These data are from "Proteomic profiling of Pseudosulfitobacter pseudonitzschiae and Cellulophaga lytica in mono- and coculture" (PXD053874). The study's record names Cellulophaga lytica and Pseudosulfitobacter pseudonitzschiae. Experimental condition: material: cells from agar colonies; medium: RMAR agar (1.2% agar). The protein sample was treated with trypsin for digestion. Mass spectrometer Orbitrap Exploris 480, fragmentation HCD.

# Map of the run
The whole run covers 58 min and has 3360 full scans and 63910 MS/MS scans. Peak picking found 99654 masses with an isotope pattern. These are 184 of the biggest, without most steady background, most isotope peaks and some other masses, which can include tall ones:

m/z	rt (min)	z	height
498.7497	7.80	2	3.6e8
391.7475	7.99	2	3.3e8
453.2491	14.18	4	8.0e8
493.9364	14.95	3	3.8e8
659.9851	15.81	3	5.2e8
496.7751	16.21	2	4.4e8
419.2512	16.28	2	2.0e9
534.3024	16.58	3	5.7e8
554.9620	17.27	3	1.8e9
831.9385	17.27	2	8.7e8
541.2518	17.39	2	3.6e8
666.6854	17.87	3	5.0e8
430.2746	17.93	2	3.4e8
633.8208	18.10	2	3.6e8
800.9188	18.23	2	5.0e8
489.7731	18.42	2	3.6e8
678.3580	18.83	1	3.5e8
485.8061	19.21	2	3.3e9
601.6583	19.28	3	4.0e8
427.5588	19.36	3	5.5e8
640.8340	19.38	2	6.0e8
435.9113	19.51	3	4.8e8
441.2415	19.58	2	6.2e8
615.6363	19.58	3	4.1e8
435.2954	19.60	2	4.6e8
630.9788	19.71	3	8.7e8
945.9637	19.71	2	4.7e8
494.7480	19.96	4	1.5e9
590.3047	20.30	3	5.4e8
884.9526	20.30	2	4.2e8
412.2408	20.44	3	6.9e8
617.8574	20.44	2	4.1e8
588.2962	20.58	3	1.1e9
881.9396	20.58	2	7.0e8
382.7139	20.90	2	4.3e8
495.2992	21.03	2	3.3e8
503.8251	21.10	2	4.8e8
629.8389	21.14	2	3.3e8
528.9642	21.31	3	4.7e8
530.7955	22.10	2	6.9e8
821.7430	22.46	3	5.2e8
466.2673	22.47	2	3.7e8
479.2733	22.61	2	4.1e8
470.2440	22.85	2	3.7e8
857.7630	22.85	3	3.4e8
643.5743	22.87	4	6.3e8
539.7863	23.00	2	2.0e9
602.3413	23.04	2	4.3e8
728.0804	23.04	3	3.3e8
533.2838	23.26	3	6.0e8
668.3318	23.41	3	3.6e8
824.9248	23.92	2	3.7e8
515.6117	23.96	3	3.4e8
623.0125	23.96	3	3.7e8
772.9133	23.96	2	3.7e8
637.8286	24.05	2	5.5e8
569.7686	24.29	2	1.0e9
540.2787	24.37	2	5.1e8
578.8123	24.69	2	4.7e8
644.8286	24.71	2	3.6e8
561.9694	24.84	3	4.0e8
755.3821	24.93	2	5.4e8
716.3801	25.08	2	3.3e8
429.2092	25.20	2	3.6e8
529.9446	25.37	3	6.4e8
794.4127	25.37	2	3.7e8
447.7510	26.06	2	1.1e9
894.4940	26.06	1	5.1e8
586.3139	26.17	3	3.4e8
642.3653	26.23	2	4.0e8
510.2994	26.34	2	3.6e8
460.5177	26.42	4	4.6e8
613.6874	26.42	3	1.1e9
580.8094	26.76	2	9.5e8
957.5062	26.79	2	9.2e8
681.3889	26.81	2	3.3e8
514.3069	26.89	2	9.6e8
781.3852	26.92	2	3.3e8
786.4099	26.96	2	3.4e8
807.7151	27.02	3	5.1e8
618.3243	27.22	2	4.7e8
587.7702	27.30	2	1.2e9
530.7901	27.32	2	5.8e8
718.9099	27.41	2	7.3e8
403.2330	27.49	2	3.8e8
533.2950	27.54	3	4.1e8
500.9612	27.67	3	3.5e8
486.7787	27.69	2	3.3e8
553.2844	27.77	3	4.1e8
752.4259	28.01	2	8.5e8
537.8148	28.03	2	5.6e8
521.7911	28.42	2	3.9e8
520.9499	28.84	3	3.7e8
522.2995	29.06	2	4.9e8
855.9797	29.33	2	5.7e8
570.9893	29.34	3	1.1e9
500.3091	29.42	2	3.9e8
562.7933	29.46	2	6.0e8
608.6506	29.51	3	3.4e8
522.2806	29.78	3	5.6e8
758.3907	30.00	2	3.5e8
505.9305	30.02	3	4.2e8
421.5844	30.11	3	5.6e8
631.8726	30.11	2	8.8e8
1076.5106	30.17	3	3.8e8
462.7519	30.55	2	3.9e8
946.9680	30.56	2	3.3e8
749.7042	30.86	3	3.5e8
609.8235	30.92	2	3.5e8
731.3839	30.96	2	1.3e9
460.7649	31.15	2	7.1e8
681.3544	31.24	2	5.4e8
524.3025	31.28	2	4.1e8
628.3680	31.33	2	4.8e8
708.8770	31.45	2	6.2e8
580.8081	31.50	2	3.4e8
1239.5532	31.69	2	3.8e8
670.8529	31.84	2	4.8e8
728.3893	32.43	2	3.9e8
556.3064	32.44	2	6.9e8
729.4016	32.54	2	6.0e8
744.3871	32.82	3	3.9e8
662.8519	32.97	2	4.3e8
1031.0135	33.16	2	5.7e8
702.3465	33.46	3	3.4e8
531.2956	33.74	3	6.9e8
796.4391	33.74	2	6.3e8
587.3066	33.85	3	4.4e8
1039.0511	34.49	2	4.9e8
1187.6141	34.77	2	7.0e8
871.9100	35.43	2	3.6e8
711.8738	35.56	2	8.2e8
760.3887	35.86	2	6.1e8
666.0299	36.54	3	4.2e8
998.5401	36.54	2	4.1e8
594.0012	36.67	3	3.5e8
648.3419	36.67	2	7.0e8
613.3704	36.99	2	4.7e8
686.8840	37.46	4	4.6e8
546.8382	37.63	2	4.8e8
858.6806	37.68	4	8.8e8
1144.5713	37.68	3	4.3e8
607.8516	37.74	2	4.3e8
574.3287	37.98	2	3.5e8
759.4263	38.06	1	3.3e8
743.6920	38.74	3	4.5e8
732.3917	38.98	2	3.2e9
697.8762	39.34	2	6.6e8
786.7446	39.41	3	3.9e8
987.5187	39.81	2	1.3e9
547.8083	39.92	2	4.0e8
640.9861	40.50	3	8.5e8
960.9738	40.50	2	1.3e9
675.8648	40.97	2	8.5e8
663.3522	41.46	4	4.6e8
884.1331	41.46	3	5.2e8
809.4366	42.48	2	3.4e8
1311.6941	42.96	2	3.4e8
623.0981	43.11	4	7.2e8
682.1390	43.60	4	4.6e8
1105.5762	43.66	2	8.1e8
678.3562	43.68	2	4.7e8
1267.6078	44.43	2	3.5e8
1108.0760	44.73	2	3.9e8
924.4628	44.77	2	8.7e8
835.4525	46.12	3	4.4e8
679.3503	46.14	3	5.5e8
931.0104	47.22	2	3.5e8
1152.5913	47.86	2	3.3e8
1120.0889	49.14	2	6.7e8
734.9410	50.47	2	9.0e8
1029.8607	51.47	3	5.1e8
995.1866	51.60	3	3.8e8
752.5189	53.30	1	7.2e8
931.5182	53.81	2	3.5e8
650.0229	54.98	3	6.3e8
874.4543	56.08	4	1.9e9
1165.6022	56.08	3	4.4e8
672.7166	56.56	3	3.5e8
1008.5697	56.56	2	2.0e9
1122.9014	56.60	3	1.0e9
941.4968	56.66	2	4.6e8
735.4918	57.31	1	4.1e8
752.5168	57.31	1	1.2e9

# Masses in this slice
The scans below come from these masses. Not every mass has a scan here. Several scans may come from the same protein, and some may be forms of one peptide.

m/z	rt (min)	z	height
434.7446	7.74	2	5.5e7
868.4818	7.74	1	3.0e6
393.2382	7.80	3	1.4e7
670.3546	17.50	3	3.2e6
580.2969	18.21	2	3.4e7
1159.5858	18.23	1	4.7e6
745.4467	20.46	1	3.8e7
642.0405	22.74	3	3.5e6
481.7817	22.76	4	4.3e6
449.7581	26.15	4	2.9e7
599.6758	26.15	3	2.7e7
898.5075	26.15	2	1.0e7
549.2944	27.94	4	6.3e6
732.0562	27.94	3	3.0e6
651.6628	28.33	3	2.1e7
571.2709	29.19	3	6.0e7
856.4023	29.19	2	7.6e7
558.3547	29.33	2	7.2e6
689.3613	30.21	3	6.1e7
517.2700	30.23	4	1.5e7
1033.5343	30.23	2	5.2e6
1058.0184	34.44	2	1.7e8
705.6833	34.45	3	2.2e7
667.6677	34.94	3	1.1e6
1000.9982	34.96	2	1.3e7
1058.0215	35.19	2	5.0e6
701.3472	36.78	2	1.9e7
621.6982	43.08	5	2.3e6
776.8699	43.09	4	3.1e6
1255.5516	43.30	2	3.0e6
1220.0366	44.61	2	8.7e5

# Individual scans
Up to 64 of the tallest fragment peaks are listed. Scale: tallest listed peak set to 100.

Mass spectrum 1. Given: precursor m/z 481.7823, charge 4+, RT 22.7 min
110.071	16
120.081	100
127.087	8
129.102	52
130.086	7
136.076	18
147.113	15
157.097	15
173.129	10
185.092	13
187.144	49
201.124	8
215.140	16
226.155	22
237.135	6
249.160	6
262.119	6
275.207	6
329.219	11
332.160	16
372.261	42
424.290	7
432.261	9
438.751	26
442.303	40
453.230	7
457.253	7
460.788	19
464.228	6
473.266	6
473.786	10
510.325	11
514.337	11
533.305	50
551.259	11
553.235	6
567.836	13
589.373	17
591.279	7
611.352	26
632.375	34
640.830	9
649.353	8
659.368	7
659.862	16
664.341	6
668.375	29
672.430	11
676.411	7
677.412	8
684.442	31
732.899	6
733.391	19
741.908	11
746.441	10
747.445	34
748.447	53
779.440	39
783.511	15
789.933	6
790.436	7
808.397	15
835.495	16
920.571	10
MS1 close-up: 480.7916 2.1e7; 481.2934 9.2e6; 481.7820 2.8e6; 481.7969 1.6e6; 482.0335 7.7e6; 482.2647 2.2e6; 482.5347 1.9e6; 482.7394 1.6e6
Leading candidate: KTVLFNSDVHVGLAAPKK - 99%
Protein: Homogentisate 12-dioxygenase (Celly_0865, F0RD10)
Peak identities: Imm-F at 120.081; y1-H2O at 129.102; y3 at 372.261; b4 at 442.303; y7 at 684.442; y13++ at 668.375; y12++ at 611.352; PK internal at 226.155; y14-NH3++ at 733.391; y9++ at 460.788; b5 at 589.373; y13-NH3++ at 659.862; Imm-H at 110.071; y8 at 783.511; y1 at 147.113; VG internal at 157.097; y11++ at 567.836; y5 at 514.337; y10++ at 510.325; y14++ at 741.908; b3 at 329.219; TV-CO internal at 173.129; y9 at 920.571; TV internal at 201.124; b12++ at 649.353; b4-H2O at 424.290; y1-NH3 at 130.086; y13-H2O++ at 659.368; y15-NH3++ isotope at 790.436; VH internal at 237.135; FN internal at 262.119; y2 at 275.207; y15-NH3++ at 789.933; y5-NH3++ at 249.160; b14-NH3++ at 732.899

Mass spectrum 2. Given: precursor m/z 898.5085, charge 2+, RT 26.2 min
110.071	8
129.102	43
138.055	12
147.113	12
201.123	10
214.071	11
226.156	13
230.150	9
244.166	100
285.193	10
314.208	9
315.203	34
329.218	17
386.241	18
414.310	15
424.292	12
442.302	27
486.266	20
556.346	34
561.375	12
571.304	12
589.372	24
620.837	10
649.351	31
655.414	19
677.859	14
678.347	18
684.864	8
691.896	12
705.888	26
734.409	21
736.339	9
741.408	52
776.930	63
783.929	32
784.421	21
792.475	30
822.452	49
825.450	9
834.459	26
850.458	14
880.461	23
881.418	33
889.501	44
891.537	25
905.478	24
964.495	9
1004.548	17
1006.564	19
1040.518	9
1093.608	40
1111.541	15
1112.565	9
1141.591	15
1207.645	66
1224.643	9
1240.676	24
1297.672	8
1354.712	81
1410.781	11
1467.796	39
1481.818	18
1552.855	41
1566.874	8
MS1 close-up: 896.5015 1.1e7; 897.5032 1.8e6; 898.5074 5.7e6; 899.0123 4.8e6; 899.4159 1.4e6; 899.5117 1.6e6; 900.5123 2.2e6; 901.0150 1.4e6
Compared with scan 1, the neutral mass is about 128.10 Da lighter. Recurring here: that scan's b3, b4, b5, b12++ and y1. Moved by the same mass: scan 1's y3 to 244.166 (y2 here), y5 to 386.241 (y4 here), y7 to 556.346 (y6 here), y8 to 655.414 (y7 here), y9 to 792.475 (y8 here).
Leading candidate: KTVLFNSDVHVGLAAPK - 99%
Protein: Homogentisate 12-dioxygenase (Celly_0865, F0RD10)
Peak identities: y2 at 244.166; y13 at 1354.712; y12 at 1207.645; b15++ at 776.930; b14++ at 741.408; prec-H2O++ at 889.501; y1-H2O at 129.102; b15 at 1552.855; y11 at 1093.608; y14 at 1467.796; y6 at 556.346; y3 at 315.203; y15++ at 783.929; b12++ at 649.351; y8 at 792.475; b4 at 442.302; b13++ at 705.888; y16++ at 834.459; y9 at 891.537; b5 at 589.372; b8 at 905.478; b11 at 1240.676; y14++ at 734.409; y7 at 655.414; y10 at 1006.564; b14 at 1481.818; y4 at 386.241; b3 at 329.218; b9 at 1004.548; a4 at 414.310; b10 at 1141.591; y13++ at 677.859; y2-H2O at 226.156; y1 at 147.113; b4-H2O at 424.292; b10++ at 571.304; a5 at 561.375; b13 at 1410.781; b11++ at 620.837; TV internal at 201.123; b16++ at 825.450; TVL internal at 314.208; b2 at 230.150; y15 at 1566.874; Imm-H at 110.071; b12 at 1297.672

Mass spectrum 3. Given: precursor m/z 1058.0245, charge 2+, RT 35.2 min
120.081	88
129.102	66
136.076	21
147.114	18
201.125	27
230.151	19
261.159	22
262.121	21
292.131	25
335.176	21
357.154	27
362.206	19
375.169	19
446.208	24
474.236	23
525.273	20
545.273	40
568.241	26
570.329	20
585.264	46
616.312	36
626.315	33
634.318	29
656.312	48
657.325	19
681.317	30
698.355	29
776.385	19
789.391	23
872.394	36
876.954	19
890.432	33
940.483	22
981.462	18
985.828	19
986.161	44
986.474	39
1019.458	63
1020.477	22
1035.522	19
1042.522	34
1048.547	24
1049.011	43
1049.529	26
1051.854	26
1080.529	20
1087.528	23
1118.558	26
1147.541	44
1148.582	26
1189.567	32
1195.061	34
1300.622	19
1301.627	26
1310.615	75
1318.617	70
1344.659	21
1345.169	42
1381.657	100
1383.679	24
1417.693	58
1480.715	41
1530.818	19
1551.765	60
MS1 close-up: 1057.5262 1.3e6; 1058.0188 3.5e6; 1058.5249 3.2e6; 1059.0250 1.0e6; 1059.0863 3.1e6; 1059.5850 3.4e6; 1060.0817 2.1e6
Leading candidate: DINNQLVEAEVTYTYTKN - 90%
Protein: Lipocalin-like domain-containing protein (Celly_1122, F0RFK2)
Peak identities: y11 at 1318.617; y12 at 1417.693; b5 at 585.264; prec-H2O++ at 1049.011; y5 at 626.315; y7 at 890.432; y10 at 1189.567; b6-NH3 at 681.317; b6 at 698.355; NNQ internal at 357.154; a2 at 201.125; prec-NH3++ at 1049.529; b5-NH3 at 568.241; y11-H2O isotope at 1301.627; y9 at 1118.558; y6 at 789.391; y2 at 261.159; Imm-Y at 136.076; y4 at 525.273; y11-H2O at 1300.622; y3 at 362.206
Apparently also in the isolation window: AYGATVAVAYKFTDNFYGR, 2+, precursor 1057.52. Ions: b3 at 292.131; y7 at 872.394; y8 at 1019.458; y11 at 1381.657; y13 at 1551.765

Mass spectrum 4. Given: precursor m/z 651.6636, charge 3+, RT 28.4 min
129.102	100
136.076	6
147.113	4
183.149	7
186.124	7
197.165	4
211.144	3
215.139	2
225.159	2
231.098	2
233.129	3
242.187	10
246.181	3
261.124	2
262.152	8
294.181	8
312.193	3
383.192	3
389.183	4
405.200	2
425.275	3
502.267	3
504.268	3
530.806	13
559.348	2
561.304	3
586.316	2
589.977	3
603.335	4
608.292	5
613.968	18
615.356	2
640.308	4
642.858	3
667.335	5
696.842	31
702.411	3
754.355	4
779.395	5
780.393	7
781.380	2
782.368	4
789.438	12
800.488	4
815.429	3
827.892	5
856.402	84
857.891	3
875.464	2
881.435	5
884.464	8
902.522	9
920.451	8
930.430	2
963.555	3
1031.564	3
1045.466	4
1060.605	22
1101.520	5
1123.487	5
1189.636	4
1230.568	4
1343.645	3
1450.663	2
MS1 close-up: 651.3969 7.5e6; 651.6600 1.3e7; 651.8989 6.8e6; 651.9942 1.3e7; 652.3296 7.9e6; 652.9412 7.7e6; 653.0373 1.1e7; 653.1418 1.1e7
Leading candidate: LKGFDIRPEDDYLESR - 99%
Protein: Homogentisate 12-dioxygenase (Celly_0865, F0RD10)
Peak identities: y14++ at 856.402; y11++ at 696.842; y15+++ at 613.968; b2 at 242.187; y15++ at 920.451; y2 at 262.152; Imm-Y at 136.076; y13++ at 827.892; y5 at 667.335; y9 at 1123.487; y12++ at 754.355; y6 at 782.368; y10++ at 640.308; b5 at 561.304; b10++ at 586.316; b2-NH3 at 225.159

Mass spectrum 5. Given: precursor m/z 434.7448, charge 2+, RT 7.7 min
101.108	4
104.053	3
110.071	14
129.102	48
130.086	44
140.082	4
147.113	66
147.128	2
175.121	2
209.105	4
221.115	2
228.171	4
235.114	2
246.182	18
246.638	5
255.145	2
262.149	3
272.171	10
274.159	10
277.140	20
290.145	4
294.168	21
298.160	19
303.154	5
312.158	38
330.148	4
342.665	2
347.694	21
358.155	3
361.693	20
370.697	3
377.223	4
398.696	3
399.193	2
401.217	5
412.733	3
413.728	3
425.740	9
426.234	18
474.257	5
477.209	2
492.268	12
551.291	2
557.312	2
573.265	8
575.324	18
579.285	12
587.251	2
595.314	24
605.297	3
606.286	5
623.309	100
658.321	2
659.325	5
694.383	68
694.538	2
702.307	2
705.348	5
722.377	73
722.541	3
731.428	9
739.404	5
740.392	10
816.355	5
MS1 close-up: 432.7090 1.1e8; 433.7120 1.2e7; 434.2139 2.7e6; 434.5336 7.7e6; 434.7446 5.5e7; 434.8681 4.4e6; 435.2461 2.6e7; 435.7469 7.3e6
Leading candidate: HRPTMVK - 99%
Protein: Homogentisate 12-dioxygenase (Celly_0865, F0RD10)
Peak identities: b5 at 623.309; b6 at 722.377; a6 at 694.383; y1 at 147.113; y1-H2O at 129.102; y1-NH3 at 130.086; b5++ at 312.158; a5 at 595.314; b2 at 294.168; b6++ at 361.693; b2-NH3 at 277.140; prec-NH3++ at 426.234; y5 at 575.324; y2 at 246.182; Imm-H at 110.071; b4 at 492.268; y6 at 731.428; prec-H2O++ at 425.740; b5-H2O++ at 303.154; b6-NH3 at 705.348; b5-NH3 at 606.286; b4-H2O at 474.257; b4++ at 246.638; y3 at 377.223; Imm-K at 101.108; PTM internal at 330.148; y2-H2O at 228.171; b5-H2O at 605.297; Imm-M at 104.053; y5-H2O at 557.312
Apparently also in the isolation window: KYGHNEGDEPR, 3+, precursor 434.53. Ions: y1 at 175.121; y2 at 272.171; y3 at 401.217; y5 at 573.265; y6 at 702.307; y7 at 816.355

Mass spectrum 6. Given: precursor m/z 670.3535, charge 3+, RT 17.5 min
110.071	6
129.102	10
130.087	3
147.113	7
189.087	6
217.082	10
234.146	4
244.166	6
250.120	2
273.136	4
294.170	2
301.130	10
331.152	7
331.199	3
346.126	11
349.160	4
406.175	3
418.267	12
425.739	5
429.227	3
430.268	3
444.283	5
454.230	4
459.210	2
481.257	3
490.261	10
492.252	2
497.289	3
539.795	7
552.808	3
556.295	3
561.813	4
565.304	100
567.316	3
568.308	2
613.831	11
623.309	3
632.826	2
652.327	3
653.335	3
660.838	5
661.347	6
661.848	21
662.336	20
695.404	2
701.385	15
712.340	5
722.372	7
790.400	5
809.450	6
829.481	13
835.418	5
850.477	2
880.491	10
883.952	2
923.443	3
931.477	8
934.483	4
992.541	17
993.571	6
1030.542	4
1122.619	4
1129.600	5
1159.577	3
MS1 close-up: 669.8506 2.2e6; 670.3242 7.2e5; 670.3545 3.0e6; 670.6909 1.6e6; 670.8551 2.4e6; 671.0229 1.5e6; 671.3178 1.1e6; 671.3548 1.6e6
Compared with scan 5, the neutral mass is about 1140.56 Da heavier. Recurring here: scan 5's b2, b5, b6 and y1.
Leading candidate: HRPTMVKEVGESIDVSPK - 99%
Protein: Homogentisate 12-dioxygenase (Celly_0865, F0RD10)
Peak identities: y1-H2O at 129.102; b8++ at 490.261; y9 at 931.477; b6 at 722.372; y1 at 147.113; b9++ at 539.795; y2 at 244.166; Imm-H at 110.071; b14++ at 790.400; b7++ at 425.739; y10 at 1030.542; y4 at 430.268; y1-NH3 at 130.087; b8-H2O++ at 481.257; y3 at 331.199; b5 at 623.309; y11 at 1159.577; b7 at 850.477; b10++ at 568.308; b11++ at 632.826; b2 at 294.170

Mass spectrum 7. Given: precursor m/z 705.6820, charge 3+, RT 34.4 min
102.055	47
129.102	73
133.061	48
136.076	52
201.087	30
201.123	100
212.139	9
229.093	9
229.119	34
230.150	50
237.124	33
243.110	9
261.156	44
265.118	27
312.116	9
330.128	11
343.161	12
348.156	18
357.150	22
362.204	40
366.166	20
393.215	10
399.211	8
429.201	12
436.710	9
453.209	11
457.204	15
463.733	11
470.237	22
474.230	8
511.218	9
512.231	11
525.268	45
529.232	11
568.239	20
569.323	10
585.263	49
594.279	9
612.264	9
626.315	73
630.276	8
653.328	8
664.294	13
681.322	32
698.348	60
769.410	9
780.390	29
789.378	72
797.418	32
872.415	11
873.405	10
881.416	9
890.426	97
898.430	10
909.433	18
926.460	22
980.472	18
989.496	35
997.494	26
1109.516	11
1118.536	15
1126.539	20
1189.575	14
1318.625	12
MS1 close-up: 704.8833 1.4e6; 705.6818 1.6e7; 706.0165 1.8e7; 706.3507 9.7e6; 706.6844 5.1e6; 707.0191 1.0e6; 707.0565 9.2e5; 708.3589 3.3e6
Same neutral mass as scan 3, in a different charge state. The peaks in common include that scan's y3, y4, y5, y6, y7, y9, y10 and y11.
Leading candidate: DINNQLVEAEVTYTYTKN - 99%
Protein: Lipocalin-like domain-containing protein (Celly_1122, F0RFK2)
Peak identities: a2 at 201.123; y7 at 890.426; y5 at 626.315; y6 at 789.378; b6 at 698.348; Imm-Y at 136.076; TK internal at 230.150; b5 at 585.263; y1 at 133.061; Imm-E at 102.055; y4 at 525.268; y2 at 261.156; y3 at 362.204; y8 at 989.496; b2 at 229.119; TY-CO internal at 237.124; b6-NH3 at 681.322; b7 at 797.418; EA internal at 201.087; b7-NH3 at 780.390; TY internal at 265.118; b9 at 997.494; NNQ internal at 357.150; b8 at 926.460; INNQ internal at 470.237; b5-NH3 at 568.239; b10 at 1126.539; TYT internal at 366.166; b9-NH3 at 980.472; b8-NH3 at 909.433; TYT-H2O internal at 348.156; y9 at 1118.536; b4 at 457.204; y10 at 1189.575; b3 at 343.161; VEAE internal at 429.201; y11 at 1318.625; TYTY internal at 529.232; b10-NH3 at 1109.516; EAE internal at 330.128; y7-H2O at 872.415; y7-NH3 at 873.405; YTK internal at 393.215; TK-H2O internal at 212.139; NQ internal at 243.110; y7-H2O++ at 436.710; NN internal at 229.093

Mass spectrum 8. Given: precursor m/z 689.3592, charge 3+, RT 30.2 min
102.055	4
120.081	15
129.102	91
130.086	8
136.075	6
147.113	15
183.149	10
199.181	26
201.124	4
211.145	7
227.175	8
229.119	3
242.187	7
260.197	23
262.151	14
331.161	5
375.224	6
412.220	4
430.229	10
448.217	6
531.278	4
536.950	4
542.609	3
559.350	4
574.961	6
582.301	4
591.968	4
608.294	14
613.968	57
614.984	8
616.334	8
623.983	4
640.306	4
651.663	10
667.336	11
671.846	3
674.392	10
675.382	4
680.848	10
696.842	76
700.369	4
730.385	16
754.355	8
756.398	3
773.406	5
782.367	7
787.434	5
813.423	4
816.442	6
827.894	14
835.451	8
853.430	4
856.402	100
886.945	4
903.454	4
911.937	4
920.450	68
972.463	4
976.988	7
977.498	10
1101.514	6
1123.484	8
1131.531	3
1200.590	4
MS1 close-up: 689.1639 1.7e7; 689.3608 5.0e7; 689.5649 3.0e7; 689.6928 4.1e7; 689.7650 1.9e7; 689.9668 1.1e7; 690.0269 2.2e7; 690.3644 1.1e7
Compared with scan 4, the neutral mass is about 113.09 Da heavier. Recurring here: that scan's y9, y10++, y11++, y12++, y13++, y14++, y15++ and y15+++. Moved by the same mass: that scan's b5 to 674.392 (b6 here).
Leading candidate: LLKGFDIRPEDDYLESR - 99%
Protein: Homogentisate 12-dioxygenase (Celly_0865, F0RD10)
Peak identities: y14++ at 856.402; y11++ at 696.842; y15++ at 920.450; y15+++ at 613.968; a2 at 199.181; Imm-F at 120.081; y2 at 262.151; y13++ at 827.894; y5 at 667.336; y16+++ at 651.663; b6 at 674.392; y16++ isotope at 977.498; y9 at 1123.484; y12++ at 754.355; b2 at 227.175; y6 at 782.367; y16++ at 976.988; LK internal at 242.187; Imm-Y at 136.075; KGFD internal at 448.217; Imm-E at 102.055; b12++ at 700.369; DI-CO internal at 201.124; y10++ at 640.306; y15-NH3++ at 911.937; DI internal at 229.119

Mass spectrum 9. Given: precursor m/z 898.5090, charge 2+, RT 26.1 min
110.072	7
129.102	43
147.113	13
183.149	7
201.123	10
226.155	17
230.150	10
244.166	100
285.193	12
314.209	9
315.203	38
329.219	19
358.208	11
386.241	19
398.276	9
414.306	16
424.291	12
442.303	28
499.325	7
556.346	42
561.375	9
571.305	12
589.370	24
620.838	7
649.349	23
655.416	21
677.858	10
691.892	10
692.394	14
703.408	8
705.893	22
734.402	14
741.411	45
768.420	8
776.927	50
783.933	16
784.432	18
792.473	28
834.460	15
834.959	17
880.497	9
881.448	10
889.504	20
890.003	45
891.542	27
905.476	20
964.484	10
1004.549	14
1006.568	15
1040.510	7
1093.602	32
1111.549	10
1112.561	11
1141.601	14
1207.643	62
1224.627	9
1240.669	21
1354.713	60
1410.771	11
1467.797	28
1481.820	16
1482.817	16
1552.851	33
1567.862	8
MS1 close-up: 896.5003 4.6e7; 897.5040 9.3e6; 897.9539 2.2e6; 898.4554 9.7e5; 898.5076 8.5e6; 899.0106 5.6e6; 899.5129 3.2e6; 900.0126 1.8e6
The same precursor as scan 2 and at about the same time. Shared peaks include scan 2's y11, y12, y13, y13++, y14, y14++, y15++ and y16++.
Leading candidate: KTVLFNSDVHVGLAAPK - 99%
Protein: Homogentisate 12-dioxygenase (Celly_0865, F0RD10)
Peak identities: y2 at 244.166; y12 at 1207.643; y13 at 1354.713; b15++ at 776.927; b14++ at 741.411; prec-NH3++ at 890.003; y1-H2O at 129.102; y6 at 556.346; y3 at 315.203; b15 at 1552.851; y11 at 1093.602; y14 at 1467.797; y8 at 792.473; b4 at 442.303; y9 at 891.542; b5 at 589.370; b12++ at 649.349; b13++ at 705.893; y7 at 655.416; b11 at 1240.669; b8 at 905.476; prec-H2O++ at 889.504; y4 at 386.241; b3 at 329.219; y15++ isotope at 784.432; y16++ isotope at 834.959; y2-H2O at 226.155; a4 at 414.306; b14 isotope at 1482.817; y15++ at 783.933; b14 at 1481.820; y16++ at 834.460; y10 at 1006.568; y14++ at 734.402; b9 at 1004.549; b10 at 1141.601; y1 at 147.113; b4-H2O at 424.291; b10++ at 571.305; b13 at 1410.771; TV internal at 201.123; y13++ at 677.858; b2 at 230.150; a5 at 561.375; TVL internal at 314.209; b15-NH3++ at 768.420; b6 at 703.408; b11++ at 620.838; y5 at 499.325; Imm-H at 110.072

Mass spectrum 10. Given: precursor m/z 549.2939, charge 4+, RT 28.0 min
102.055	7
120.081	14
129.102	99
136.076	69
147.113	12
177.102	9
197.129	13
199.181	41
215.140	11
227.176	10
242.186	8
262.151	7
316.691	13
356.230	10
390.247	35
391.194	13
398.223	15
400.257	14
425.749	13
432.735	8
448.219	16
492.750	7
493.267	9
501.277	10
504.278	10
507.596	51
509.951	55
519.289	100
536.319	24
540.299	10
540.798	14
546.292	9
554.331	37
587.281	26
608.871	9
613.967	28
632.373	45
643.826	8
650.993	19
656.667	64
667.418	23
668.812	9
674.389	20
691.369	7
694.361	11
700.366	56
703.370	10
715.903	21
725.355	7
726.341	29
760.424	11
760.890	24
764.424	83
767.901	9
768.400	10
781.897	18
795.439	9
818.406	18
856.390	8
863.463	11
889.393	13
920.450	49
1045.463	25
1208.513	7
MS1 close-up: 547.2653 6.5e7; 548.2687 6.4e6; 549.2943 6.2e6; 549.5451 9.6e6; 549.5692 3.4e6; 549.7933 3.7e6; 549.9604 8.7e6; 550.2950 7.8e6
Against scan 8, the neutral mass is about 128.09 Da heavier. Shared peaks include scan 8's b2, b6 and b12++. Moved by the same mass, divided by the ion's charge: scan 8's y2 to 390.247 (y3 here), y5 to 795.439 (y6 here), y11++ to 760.890 (y12++ here), y12++ to 818.406 (y13++ here), y14++ to 920.450 (y15++ here).
Leading candidate: LLKGFDIRPEDDYLESRK - 99%
Protein: Homogentisate 12-dioxygenase (Celly_0865, F0RD10)
Peak identities: y4 at 519.289; y1-H2O at 129.102; Imm-Y at 136.076; y16+++ at 656.667; b12++ at 700.366; y12+++ at 507.596; y15++ at 920.450; y5 at 632.373; a2 at 199.181; y3 at 390.247; y15+++ at 613.967; y12++ at 760.890; b6 at 674.389; y13++ at 818.406; b13++ at 781.897; KGFD internal at 448.219; y6++ at 398.223; Imm-F at 120.081; y5++ at 316.691; y1 at 147.113; y17+++ at 694.361; b2 at 227.176; y4-H2O at 501.277; y6 at 795.439; LK internal at 242.186; Imm-E at 102.055; y16++++ at 492.750

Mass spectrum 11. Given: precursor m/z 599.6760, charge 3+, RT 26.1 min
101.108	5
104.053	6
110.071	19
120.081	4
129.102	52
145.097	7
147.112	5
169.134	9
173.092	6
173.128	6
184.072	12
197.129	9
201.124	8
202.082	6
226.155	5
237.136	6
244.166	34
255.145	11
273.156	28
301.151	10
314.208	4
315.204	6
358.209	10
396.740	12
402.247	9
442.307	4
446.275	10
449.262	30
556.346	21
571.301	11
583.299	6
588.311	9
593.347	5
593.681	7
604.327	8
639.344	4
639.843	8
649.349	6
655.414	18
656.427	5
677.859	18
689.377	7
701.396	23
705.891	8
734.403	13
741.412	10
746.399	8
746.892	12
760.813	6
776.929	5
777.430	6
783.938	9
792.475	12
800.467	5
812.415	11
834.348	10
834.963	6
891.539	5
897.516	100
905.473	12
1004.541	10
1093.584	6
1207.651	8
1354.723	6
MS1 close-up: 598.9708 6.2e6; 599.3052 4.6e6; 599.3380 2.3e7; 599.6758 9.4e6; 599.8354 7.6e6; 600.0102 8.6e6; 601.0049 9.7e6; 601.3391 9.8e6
Leading candidate: KTVLFNSDVHVGLAAPK with an M+1 precursor - 99%
Protein: Homogentisate 12-dioxygenase (Celly_0865, F0RD10)
Peak identities: y1-H2O at 129.102; y2 at 244.166; y6 at 556.346; Imm-H at 110.071; y13++ at 677.859; y7 at 655.414; y14++ at 734.403; y8++ at 396.740; b8 at 905.473; y8 at 792.475; b10++ at 571.301; b9 at 1004.541; y9++ at 446.275; b14++ at 741.412; y15++ at 783.938; y12++ at 604.327; y12 at 1207.651; b13++ at 705.891; y3 at 315.204; b12++ at 649.349; y13 at 1354.723; b15++ isotope at 777.430; y1 at 147.112; y2-H2O at 226.155; y9 at 891.539; b15++ at 776.929; a1 at 101.108; Imm-F at 120.081; b4 at 442.307; TVL internal at 314.208

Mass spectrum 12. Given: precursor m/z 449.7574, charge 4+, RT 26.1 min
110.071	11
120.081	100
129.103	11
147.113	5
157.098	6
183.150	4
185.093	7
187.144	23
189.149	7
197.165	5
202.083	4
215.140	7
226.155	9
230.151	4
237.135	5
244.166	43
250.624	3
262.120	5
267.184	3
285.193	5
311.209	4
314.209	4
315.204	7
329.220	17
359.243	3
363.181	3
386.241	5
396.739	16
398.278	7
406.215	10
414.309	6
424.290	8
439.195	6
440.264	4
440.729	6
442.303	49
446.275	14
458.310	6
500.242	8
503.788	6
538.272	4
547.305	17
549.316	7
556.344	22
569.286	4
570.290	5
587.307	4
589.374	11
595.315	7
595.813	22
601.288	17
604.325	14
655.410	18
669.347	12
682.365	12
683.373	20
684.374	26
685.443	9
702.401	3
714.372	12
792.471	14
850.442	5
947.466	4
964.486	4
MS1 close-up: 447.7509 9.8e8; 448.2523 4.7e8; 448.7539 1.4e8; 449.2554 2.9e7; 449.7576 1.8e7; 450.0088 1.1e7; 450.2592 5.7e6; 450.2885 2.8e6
Same neutral mass as scan 2, in a different charge state and at about the same time. Recurring here: scan 2's b5, y1, y2, y3, y4, y6, y7 and y8.
Leading candidate: KTVLFNSDVHVGLAAPK - 99%
Protein: Homogentisate 12-dioxygenase (Celly_0865, F0RD10)
Peak identities: Imm-F at 120.081; b4 at 442.303; y2 at 244.166; y6 at 556.344; y12-NH3++ at 595.813; y7 at 655.410; b3 at 329.220; y11++ at 547.305; y8++ at 396.739; y9++ at 446.275; y8 at 792.471; y12++ at 604.325; y13-NH3++ at 669.347; b5 at 589.374; Imm-H at 110.071; y1-H2O at 129.103; y2-H2O at 226.155; b4-H2O at 424.290; y12-H2O++ at 595.315; y3 at 315.204; VG internal at 157.098; SDVH internal at 439.195; a4 at 414.309; y10++ at 503.788; y4 at 386.241; y1 at 147.113; VH internal at 237.135; FN internal at 262.120; NS internal at 202.083; b2 at 230.151; TVL internal at 314.209; b3-H2O at 311.209

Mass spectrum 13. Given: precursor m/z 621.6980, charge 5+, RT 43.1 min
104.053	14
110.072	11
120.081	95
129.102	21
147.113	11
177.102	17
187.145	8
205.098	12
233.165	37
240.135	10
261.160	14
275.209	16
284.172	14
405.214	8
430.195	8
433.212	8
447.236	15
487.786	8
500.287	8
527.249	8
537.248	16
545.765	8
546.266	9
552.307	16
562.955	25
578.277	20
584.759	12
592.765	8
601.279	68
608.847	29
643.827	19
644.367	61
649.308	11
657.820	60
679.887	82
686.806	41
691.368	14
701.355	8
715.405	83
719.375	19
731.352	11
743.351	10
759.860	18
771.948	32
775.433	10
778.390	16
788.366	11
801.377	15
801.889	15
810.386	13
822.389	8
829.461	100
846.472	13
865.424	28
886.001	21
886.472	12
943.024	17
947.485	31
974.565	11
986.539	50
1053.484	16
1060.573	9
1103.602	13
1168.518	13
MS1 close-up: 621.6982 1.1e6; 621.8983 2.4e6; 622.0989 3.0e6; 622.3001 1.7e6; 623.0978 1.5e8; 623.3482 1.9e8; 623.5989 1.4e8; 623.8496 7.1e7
Leading candidate: KEDGTLHYEQLFGTIGFDGMSSLMYHK - 99%
Protein: Homogentisate 12-dioxygenase (Celly_0865, F0RD10)
Peak identities: Imm-F at 120.081; b10++ at 601.279; b11++ at 657.820; y12++ at 686.806; LF-CO internal at 233.165; y7 at 865.424; y1-H2O at 129.102; y4 at 578.277; b13++ at 759.860; FG-CO internal at 177.102; y6 at 778.390; y9 at 1053.484; b9++ at 537.248; b14-H2O++ at 801.377; b14-NH3++ at 801.889; y3 at 447.236; y2 at 284.172; Imm-M at 104.053; y5 at 691.368; LF internal at 261.160; y10 at 1168.518; b14++ at 810.386; y10++ at 584.759; FG internal at 205.098; b12++ at 731.352; Imm-H at 110.072; y1 at 147.113; b11-NH3++ at 649.308; y13++ at 743.351; b2-H2O at 240.135; y7++ at 433.212; b4 at 430.195; y15++ at 822.389; b10-NH3++ at 592.765; y9++ at 527.249

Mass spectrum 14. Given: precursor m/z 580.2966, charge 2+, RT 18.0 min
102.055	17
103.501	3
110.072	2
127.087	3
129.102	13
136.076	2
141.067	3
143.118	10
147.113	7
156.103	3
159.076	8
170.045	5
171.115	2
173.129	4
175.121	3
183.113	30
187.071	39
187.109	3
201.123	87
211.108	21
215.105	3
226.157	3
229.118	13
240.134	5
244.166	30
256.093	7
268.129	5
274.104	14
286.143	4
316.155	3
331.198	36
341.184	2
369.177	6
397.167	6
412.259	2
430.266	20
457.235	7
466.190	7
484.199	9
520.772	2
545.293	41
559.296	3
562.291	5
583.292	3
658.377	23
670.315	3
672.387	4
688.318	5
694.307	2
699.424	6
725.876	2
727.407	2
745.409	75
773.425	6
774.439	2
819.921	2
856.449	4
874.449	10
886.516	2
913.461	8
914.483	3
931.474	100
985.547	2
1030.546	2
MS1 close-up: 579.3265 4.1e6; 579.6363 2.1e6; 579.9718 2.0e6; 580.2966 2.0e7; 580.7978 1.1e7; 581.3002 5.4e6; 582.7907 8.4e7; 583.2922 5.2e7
Relative to scan 6, the neutral mass is about 849.46 Da lighter. Shared peaks include scan 6's y1, y2, y3, y4, y9 and y10.
Leading candidate: EVGESIDVSPK - 99%
Protein: Homogentisate 12-dioxygenase (Celly_0865, F0RD10)
Peak identities: y9 at 931.474; a2 at 201.123; y7 at 745.409; y5 at 545.293; GE internal at 187.071; y3 at 331.198; y2 at 244.166; y6 at 658.377; b2-H2O at 211.108; y4 at 430.266; a1 at 102.055; b2 at 229.118; y1-H2O at 129.102; y8 at 874.449; b5-H2O at 484.199; GE-CO internal at 159.076; y9-H2O at 913.461; y9-H2O++ at 457.235; y1 at 147.113; b3-H2O at 268.129; y8-H2O at 856.449; b3 at 286.143; DV internal at 215.105; VS internal at 187.109; y2-H2O at 226.157; y10 at 1030.546; y4-H2O at 412.259
Apparently also in the isolation window: SGEITLNGAAAR, 2+, precursor 580.31. Ions: y1 at 175.121; b3 at 274.104; y6 at 559.296; y8 at 773.425; y9 at 886.516

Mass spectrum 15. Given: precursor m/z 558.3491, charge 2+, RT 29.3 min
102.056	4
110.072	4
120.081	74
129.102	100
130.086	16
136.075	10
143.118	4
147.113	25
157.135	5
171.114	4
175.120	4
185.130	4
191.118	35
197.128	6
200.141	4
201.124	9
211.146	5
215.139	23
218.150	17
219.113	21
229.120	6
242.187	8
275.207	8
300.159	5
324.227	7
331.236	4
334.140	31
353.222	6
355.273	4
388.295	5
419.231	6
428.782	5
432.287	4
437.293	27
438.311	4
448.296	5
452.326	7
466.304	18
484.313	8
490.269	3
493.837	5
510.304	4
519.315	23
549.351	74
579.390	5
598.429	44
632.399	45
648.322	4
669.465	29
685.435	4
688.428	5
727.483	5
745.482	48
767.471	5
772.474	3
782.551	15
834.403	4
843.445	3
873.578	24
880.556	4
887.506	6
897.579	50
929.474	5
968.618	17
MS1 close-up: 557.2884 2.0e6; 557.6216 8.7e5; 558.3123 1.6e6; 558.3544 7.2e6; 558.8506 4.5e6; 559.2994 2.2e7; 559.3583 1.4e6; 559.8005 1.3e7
Leading candidate: unidentified

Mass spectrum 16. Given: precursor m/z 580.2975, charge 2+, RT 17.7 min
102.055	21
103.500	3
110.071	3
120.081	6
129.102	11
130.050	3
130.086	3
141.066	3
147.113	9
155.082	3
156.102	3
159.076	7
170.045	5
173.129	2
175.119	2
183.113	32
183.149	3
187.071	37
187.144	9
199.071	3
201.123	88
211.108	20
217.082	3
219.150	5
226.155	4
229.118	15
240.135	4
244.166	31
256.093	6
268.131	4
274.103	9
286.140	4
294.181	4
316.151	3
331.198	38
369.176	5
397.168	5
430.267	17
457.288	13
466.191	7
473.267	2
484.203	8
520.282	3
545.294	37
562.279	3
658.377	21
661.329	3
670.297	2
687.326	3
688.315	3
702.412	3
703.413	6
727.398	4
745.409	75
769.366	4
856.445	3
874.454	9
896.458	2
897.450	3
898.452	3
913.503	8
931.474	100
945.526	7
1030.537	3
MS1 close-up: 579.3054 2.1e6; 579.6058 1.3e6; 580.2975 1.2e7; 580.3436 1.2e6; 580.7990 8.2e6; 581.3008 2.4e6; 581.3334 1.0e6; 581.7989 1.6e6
The same precursor as scan 14 and at about the same time. Recurring here: scan 14's y3, y4, y5, y6, y7, y8, y9 and y10.
Leading candidate: EVGESIDVSPK - 99%
Protein: Homogentisate 12-dioxygenase (Celly_0865, F0RD10)
Peak identities: y9 at 931.474; a2 at 201.123; y7 at 745.409; y3 at 331.198; GE internal at 187.071; y5 at 545.294; y2 at 244.166; a1 at 102.055; y6 at 658.377; b2-H2O at 211.108; y4 at 430.267; b2 at 229.118; y1-H2O at 129.102; GES internal at 274.103; y1 at 147.113; y8 at 874.454; b5-H2O at 484.203; GE-CO internal at 159.076; GES-H2O internal at 256.093; b4-H2O at 397.168; b3-H2O at 268.131; y2-H2O at 226.155; b3 at 286.140; y7-H2O at 727.398; y8-H2O at 856.445; SID internal at 316.151; ES internal at 217.082; y1-NH3 at 130.086; ES-H2O internal at 199.071; y10 at 1030.537

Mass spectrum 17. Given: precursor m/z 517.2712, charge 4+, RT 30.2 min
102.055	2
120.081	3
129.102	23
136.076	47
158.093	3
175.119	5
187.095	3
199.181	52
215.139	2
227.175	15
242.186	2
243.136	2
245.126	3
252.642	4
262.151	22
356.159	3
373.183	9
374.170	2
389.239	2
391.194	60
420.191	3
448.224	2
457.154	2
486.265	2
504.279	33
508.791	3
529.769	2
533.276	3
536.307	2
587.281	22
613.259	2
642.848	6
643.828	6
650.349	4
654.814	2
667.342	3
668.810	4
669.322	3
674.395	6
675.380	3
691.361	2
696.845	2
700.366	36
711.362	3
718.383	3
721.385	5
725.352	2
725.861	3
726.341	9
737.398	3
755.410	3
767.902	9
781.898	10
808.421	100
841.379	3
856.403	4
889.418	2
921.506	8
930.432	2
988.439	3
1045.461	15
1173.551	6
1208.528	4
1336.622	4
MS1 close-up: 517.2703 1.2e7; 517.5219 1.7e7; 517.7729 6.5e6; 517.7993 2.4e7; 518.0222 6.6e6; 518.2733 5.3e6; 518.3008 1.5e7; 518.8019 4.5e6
The same neutral mass as scan 8, at another charge and at about the same time. Recurring here: that scan's b2, b6, b12++, y2, y5, y11++ and y14++.
Leading candidate: LLKGFDIRPEDDYLESR - 99%
Protein: Homogentisate 12-dioxygenase (Celly_0865, F0RD10)
Peak identities: y3 at 391.194; a2 at 199.181; Imm-Y at 136.076; b12++ at 700.366; y4 at 504.279; y2 at 262.151; b2 at 227.175; b13++ at 781.898; y3-H2O at 373.183; b11++ at 642.848; b6 at 674.395; y1 at 175.119; y4++ at 252.642; y14++ at 856.403; y5 at 667.342; y1-NH3 at 158.093; y3-H2O++ at 187.095; Imm-F at 120.081; y2-NH3 at 245.126; y11++ at 696.845; y3-NH3 at 374.170; PEDD internal at 457.154; LK internal at 242.186; y4-H2O at 486.265; LE internal at 243.136; LE-CO internal at 215.139; Imm-E at 102.055; b12-H2O++ at 691.361
Apparently also in the isolation window: LISANFLEK, 2+, precursor 517.80. Ions: y3 at 389.239; y4 at 536.307; y5 at 650.349; y6 at 721.385; y7 at 808.421; y8 at 921.506

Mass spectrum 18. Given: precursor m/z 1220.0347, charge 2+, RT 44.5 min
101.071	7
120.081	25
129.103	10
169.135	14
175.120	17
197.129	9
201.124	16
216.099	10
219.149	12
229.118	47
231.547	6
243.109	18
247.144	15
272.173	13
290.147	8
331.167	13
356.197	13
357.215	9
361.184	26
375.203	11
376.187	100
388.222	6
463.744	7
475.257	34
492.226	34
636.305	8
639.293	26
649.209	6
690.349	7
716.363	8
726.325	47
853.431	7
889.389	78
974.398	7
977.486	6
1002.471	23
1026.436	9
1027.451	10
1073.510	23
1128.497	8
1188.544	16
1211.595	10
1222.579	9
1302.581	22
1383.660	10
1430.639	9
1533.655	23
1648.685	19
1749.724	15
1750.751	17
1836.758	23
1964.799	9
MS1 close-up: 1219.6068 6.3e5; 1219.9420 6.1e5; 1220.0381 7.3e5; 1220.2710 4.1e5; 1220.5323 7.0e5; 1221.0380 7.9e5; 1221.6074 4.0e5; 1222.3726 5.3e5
Leading candidate: DIFVQSTDCQNDAIYSFMADR - 90%
Protein: Lipocalin-like domain-containing protein (Celly_1122, F0RFK2)
Peak identities: b3 at 376.187; y7 at 889.389; b2 at 229.118; y6 at 726.325; y4 at 492.226; b4 at 475.257; y5 at 639.293; y3 at 361.184; Imm-F at 120.081; y9 at 1073.510; y8 at 1002.471; y13 at 1533.655; y16 at 1836.758; y11 at 1302.581; y14 at 1648.685; QN internal at 243.109; y1 at 175.120; a2 at 201.124; y10 at 1188.544; y15 at 1749.724; FV internal at 247.144; FV-CO internal at 219.149; FVQ internal at 375.203; QS internal at 216.099; y12 at 1430.639; y17 at 1964.799; y2 at 290.147; y17-NH3++ at 974.398; Imm-Q at 101.071; b6 at 690.349

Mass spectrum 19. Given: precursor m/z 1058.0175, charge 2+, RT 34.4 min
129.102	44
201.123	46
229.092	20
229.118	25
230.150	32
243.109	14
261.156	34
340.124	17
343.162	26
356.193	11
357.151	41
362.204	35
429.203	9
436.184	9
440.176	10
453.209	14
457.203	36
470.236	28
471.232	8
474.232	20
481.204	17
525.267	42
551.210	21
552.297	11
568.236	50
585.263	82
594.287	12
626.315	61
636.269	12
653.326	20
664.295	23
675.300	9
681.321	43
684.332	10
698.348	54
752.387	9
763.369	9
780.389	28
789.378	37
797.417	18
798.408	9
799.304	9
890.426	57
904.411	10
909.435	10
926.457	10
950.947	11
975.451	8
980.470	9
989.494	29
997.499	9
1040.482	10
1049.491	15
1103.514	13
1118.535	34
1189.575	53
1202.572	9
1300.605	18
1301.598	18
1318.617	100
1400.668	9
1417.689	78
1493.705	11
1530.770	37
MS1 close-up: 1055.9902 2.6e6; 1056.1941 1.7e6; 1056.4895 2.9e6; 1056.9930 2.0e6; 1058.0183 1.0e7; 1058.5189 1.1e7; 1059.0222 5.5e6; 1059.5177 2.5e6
Same neutral mass as scan 7, at another charge and at about the same time. The peaks in common include that scan's y4, y5, y6, y7, y8, y9, y10 and y11.
Leading candidate: DINNQLVEAEVTYTYTKN - 99%
Protein: Lipocalin-like domain-containing protein (Celly_1122, F0RFK2)
Peak identities: y11 at 1318.617; b5 at 585.263; y12 at 1417.689; y5 at 626.315; y7 at 890.426; b6 at 698.348; y10 at 1189.575; b5-NH3 at 568.236; a2 at 201.123; b6-NH3 at 681.321; y4 at 525.267; NNQ internal at 357.151; y13 at 1530.770; y6 at 789.378; b4 at 457.203; y3 at 362.204; y9 at 1118.535; y2 at 261.156; TK internal at 230.150; y8 at 989.494; b7-NH3 at 780.389; INNQ internal at 470.236; b3 at 343.162; b2 at 229.118; NN internal at 229.092; y11-NH3 at 1301.598; y11-H2O at 1300.605; b7 at 797.417; NQ internal at 243.109; NQL internal at 356.193; b8 at 926.457; b8-NH3 at 909.435; b4-NH3 at 440.176; b9-NH3 at 980.470; b9 at 997.499; y12-NH3 at 1400.668

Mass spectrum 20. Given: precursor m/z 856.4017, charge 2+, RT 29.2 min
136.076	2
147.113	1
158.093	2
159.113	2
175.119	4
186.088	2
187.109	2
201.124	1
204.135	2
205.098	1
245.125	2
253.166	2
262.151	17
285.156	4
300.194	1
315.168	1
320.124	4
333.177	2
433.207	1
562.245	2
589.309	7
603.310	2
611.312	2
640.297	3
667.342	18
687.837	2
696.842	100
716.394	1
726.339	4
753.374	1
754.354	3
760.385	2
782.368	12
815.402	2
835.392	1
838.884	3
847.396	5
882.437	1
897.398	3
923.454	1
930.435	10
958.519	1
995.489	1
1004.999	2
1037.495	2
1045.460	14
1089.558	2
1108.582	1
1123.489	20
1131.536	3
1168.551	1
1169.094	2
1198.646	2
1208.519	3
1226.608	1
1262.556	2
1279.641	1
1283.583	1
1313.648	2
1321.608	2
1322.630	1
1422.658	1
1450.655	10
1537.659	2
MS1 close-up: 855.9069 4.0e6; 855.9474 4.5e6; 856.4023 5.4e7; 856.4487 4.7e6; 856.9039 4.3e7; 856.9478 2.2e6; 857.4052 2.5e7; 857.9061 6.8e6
Compared with scan 4, the neutral mass is about 241.18 Da lighter. Shared peaks include that scan's y2, y5, y6, y9, y10++, y11++ and y12++. Shifted by that mass: that scan's b5 to 320.124 (b3 here).
Leading candidate: GFDIRPEDDYLESR - 99%
Protein: Homogentisate 12-dioxygenase (Celly_0865, F0RD10)
Peak identities: y11++ at 696.842; y9 at 1123.489; y5 at 667.342; y2 at 262.151; b9 at 1045.460; y6 at 782.368; b8 at 930.435; b12 at 1450.655; b5 at 589.309; prec-H2O++ at 847.396; b3 at 320.124; y1 at 175.119; b10 at 1208.519; y7 at 897.398; y10++ at 640.297; y12++ at 754.354; b11 at 1321.608; y2-NH3 at 245.125; b7 at 815.402; y9++ at 562.245; Imm-Y at 136.076; y1-NH3 at 158.093; y11-H2O++ at 687.837; y10-NH3 at 1262.556; a12 at 1422.658; b2 at 205.098; b4 at 433.207
Apparently also in the isolation window: ANVISHMELIGNVEGK, 2+, precursor 855.95. Ions: y1 at 147.113; b2 at 186.088; y2 at 204.135; b3 at 285.156; y3 at 333.177; y6 at 603.310; y7 at 716.394; b7 at 753.374; y9 at 958.519; y10 at 1089.558; b10 at 1108.582; b12 at 1279.641; y12 at 1313.648

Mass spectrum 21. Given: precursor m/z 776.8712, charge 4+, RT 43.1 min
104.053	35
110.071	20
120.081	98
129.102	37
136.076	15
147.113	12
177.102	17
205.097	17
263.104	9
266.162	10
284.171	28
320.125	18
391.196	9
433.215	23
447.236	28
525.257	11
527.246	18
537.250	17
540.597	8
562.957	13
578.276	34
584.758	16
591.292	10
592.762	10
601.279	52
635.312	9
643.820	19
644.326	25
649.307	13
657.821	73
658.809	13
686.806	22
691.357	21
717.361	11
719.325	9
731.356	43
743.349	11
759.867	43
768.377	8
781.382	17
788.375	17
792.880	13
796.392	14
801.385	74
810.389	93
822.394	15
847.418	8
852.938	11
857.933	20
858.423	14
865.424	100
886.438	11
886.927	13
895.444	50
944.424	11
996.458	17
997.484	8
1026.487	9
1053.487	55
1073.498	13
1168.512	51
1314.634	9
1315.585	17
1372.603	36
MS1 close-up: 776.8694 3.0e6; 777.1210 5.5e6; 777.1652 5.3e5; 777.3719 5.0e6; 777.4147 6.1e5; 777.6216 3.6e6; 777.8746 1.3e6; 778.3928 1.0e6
Same neutral mass as scan 13, in a different charge state and at about the same time. Recurring here: that scan's y7, y7++, y9, y9++, y10, y10++, y12++ and y13++.
Leading candidate: KEDGTLHYEQLFGTIGFDGMSSLMYHK - 99%
Protein: Homogentisate 12-dioxygenase (Celly_0865, F0RD10)
Peak identities: y7 at 865.424; Imm-F at 120.081; b14++ at 810.389; b14-H2O++ at 801.385; b11++ at 657.821; y9 at 1053.487; b10++ at 601.279; y10 at 1168.512; b16++ at 895.444; b12++ at 731.356; b13++ at 759.867; y1-H2O at 129.102; y12 at 1372.603; Imm-M at 104.053; y4 at 578.276; y2 at 284.171; y3 at 447.236; b6 at 644.326; y7++ at 433.215; y12++ at 686.806; y5 at 691.357; b15-H2O++ at 857.933; Imm-H at 110.071; y9++ at 527.246; GFD internal at 320.125; y11 at 1315.585; FG-CO internal at 177.102; b9++ at 537.250; y8 at 996.458; FG internal at 205.097; b7 at 781.382; y10++ at 584.758; Imm-Y at 136.076; b15-NH3++ at 858.423; b16-NH3++ at 886.927; b11-NH3++ at 649.307; b9 at 1073.498; y1 at 147.113; y13++ at 743.349; b16-H2O++ at 886.438; b10-NH3++ at 592.762; y2-H2O at 266.162; b18++ at 1026.487; b7++ at 391.196; y17+++ at 635.312; b11 at 1314.634; FD internal at 263.104; b14+++ at 540.597; y7-H2O at 847.418

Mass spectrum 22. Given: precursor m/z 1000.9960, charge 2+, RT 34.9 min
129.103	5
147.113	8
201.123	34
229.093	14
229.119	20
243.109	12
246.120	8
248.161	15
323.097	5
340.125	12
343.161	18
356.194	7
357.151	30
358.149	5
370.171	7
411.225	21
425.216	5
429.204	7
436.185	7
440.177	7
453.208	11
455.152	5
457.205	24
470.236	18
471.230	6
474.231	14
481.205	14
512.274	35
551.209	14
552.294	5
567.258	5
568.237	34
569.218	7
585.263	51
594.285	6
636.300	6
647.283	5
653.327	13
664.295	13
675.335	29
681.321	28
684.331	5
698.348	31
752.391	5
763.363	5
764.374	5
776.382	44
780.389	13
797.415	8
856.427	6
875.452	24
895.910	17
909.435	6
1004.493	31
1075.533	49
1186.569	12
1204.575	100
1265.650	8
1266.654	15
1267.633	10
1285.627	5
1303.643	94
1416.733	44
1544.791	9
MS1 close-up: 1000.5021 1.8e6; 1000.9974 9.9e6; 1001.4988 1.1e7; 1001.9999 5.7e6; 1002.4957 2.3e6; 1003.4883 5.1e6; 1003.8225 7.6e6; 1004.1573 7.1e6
Compared with scan 19, the neutral mass is about 114.04 Da lighter. The peaks in common include scan 19's b2, b3, b4, b5, b6 and b7. Shifted by that mass: scan 19's y2 to 147.113 (y1 here), y3 to 248.161 (y2 here), y4 to 411.225 (y3 here), y5 to 512.274 (y4 here), y6 to 675.335 (y5 here).
Leading candidate: DINNQLVEAEVTYTYTK - 99%
Protein: Lipocalin-like domain-containing protein (Celly_1122, F0RFK2)
Peak identities: y10 at 1204.575; y11 at 1303.643; b5 at 585.263; y9 at 1075.533; y12 at 1416.733; y6 at 776.382; y4 at 512.274; a2 at 201.123; b5-NH3 at 568.237; y8 at 1004.493; b6 at 698.348; NNQ internal at 357.151; y5 at 675.335; b6-NH3 at 681.321; b4 at 457.205; y7 at 875.452; y3 at 411.225; b2 at 229.119; INNQ internal at 470.236; b3 at 343.161; y2 at 248.161; NN internal at 229.093; b7-NH3 at 780.389; y10-H2O at 1186.569; NQ internal at 243.109; y13 at 1544.791; b7 at 797.415; y1 at 147.113; b4-NH3 at 440.177; NQL internal at 356.194; y10-NH3++ at 594.285; b8-NH3 at 909.435; y1-H2O at 129.103; y11-H2O at 1285.627; y13-NH3++ at 764.374; b5-H2O at 567.258

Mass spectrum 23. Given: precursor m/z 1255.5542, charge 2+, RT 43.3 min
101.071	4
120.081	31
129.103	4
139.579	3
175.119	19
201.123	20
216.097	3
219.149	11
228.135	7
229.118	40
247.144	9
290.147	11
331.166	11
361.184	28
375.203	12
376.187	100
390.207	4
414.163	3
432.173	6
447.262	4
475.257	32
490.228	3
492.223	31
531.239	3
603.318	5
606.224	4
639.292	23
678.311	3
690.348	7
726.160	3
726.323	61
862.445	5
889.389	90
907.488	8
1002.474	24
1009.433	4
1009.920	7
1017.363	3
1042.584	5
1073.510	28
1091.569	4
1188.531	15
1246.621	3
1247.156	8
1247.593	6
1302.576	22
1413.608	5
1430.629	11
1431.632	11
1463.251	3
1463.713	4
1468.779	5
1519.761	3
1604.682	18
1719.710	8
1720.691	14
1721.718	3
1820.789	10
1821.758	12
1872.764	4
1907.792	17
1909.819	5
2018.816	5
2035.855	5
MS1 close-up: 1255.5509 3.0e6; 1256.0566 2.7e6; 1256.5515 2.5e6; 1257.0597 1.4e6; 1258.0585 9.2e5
Compared with scan 18, the neutral mass is about 71.04 Da heavier. Shared peaks include that scan's y5, y6, y7, y8, y9, y10, y11 and y12. Shifted by that mass: that scan's y13 to 1604.682, y14 to 1719.710, y16 to 1907.792, y17 to 2035.855.
Leading candidate: DIFVQSTDC[+71.0371]QNDAIYSFMADR - 90%
Protein: Lipocalin-like domain-containing protein (Celly_1122, F0RFK2)
Peak identities: b3 at 376.187; y7 at 889.389; y6 at 726.323; b2 at 229.118; b4 at 475.257; Imm-F at 120.081; y4 at 492.223; y9 at 1073.510; y3 at 361.184; y8 at 1002.474; y5 at 639.292; y11 at 1302.576; a2 at 201.123; y1 at 175.119; y13 at 1604.682; y16 at 1907.792; y10 at 1188.531; FVQ internal at 375.203; y12 isotope at 1431.632; y12 at 1430.629; FV-CO internal at 219.149; y2 at 290.147; FV internal at 247.144; y14 at 1719.710; y17-NH3++ at 1009.920; b6 at 690.348; VQ internal at 228.135; QSTD internal at 432.173; b5 at 603.318; y17 at 2035.855; y17-NH3 at 2018.816; y12-NH3 at 1413.608; Imm-Q at 101.071; a4 at 447.262; y17-H2O++ at 1009.433; QS internal at 216.097

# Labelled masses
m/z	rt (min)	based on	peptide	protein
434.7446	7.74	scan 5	HRPTMVK	Homogentisate 12-dioxygenase (F0RD10)
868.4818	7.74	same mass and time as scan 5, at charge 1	HRPTMVK	Homogentisate 12-dioxygenase (F0RD10)
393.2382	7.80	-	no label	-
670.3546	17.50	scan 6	HRPTMVKEVGESIDVSPK	Homogentisate 12-dioxygenase (F0RD10)
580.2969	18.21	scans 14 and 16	EVGESIDVSPK	Homogentisate 12-dioxygenase (F0RD10)
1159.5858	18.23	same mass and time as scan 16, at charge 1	EVGESIDVSPK	Homogentisate 12-dioxygenase (F0RD10)
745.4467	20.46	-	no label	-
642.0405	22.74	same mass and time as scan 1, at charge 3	KTVLFNSDVHVGLAAPKK	Homogentisate 12-dioxygenase (F0RD10)
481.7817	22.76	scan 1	KTVLFNSDVHVGLAAPKK	Homogentisate 12-dioxygenase (F0RD10)
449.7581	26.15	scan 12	KTVLFNSDVHVGLAAPK	Homogentisate 12-dioxygenase (F0RD10)
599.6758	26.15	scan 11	KTVLFNSDVHVGLAAPK with an M+1 precursor	Homogentisate 12-dioxygenase (F0RD10)
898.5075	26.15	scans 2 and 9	KTVLFNSDVHVGLAAPK	Homogentisate 12-dioxygenase (F0RD10)
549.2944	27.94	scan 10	LLKGFDIRPEDDYLESRK	Homogentisate 12-dioxygenase (F0RD10)
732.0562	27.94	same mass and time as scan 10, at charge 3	LLKGFDIRPEDDYLESRK	Homogentisate 12-dioxygenase (F0RD10)
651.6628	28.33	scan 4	LKGFDIRPEDDYLESR	Homogentisate 12-dioxygenase (F0RD10)
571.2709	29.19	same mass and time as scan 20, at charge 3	GFDIRPEDDYLESR	Homogentisate 12-dioxygenase (F0RD10)
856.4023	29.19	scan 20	GFDIRPEDDYLESR	Homogentisate 12-dioxygenase (F0RD10)
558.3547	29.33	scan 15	no label	-
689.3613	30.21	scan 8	LLKGFDIRPEDDYLESR	Homogentisate 12-dioxygenase (F0RD10)
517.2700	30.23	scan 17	LLKGFDIRPEDDYLESR	Homogentisate 12-dioxygenase (F0RD10)
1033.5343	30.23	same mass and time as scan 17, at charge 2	LLKGFDIRPEDDYLESR	Homogentisate 12-dioxygenase (F0RD10)
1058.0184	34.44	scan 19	DINNQLVEAEVTYTYTKN	Lipocalin-like domain-containing protein (F0RFK2)
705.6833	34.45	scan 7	DINNQLVEAEVTYTYTKN	Lipocalin-like domain-containing protein (F0RFK2)
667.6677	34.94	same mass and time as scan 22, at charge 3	DINNQLVEAEVTYTYTK	Lipocalin-like domain-containing protein (F0RFK2)
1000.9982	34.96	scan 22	DINNQLVEAEVTYTYTK	Lipocalin-like domain-containing protein (F0RFK2)
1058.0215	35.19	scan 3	DINNQLVEAEVTYTYTKN	Lipocalin-like domain-containing protein (F0RFK2)
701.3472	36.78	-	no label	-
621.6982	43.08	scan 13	KEDGTLHYEQLFGTIGFDGMSSLMYHK	Homogentisate 12-dioxygenase (F0RD10)
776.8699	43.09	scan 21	KEDGTLHYEQLFGTIGFDGMSSLMYHK	Homogentisate 12-dioxygenase (F0RD10)
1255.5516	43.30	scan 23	DIFVQSTDC[+71.0371]QNDAIYSFMADR	Lipocalin-like domain-containing protein (F0RFK2)
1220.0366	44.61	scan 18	DIFVQSTDCQNDAIYSFMADR	Lipocalin-like domain-containing protein (F0RFK2)

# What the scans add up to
- Scans 1, 2, 4, 5, 6, 8, 9, 10, 11, 12, 13, 14, 16, 17, 20 and 21: 10 peptides of Homogentisate 12-dioxygenase (Celly_0865, F0RD10). These scans cover residues 20-64 and 75-109 of its 385 residues.
- Scans 3, 7, 18, 19, 22 and 23: 3 peptides of Lipocalin-like domain-containing protein (Celly_1122, F0RFK2). These scans cover residues 16-36 and 98-115 of its 115 residues.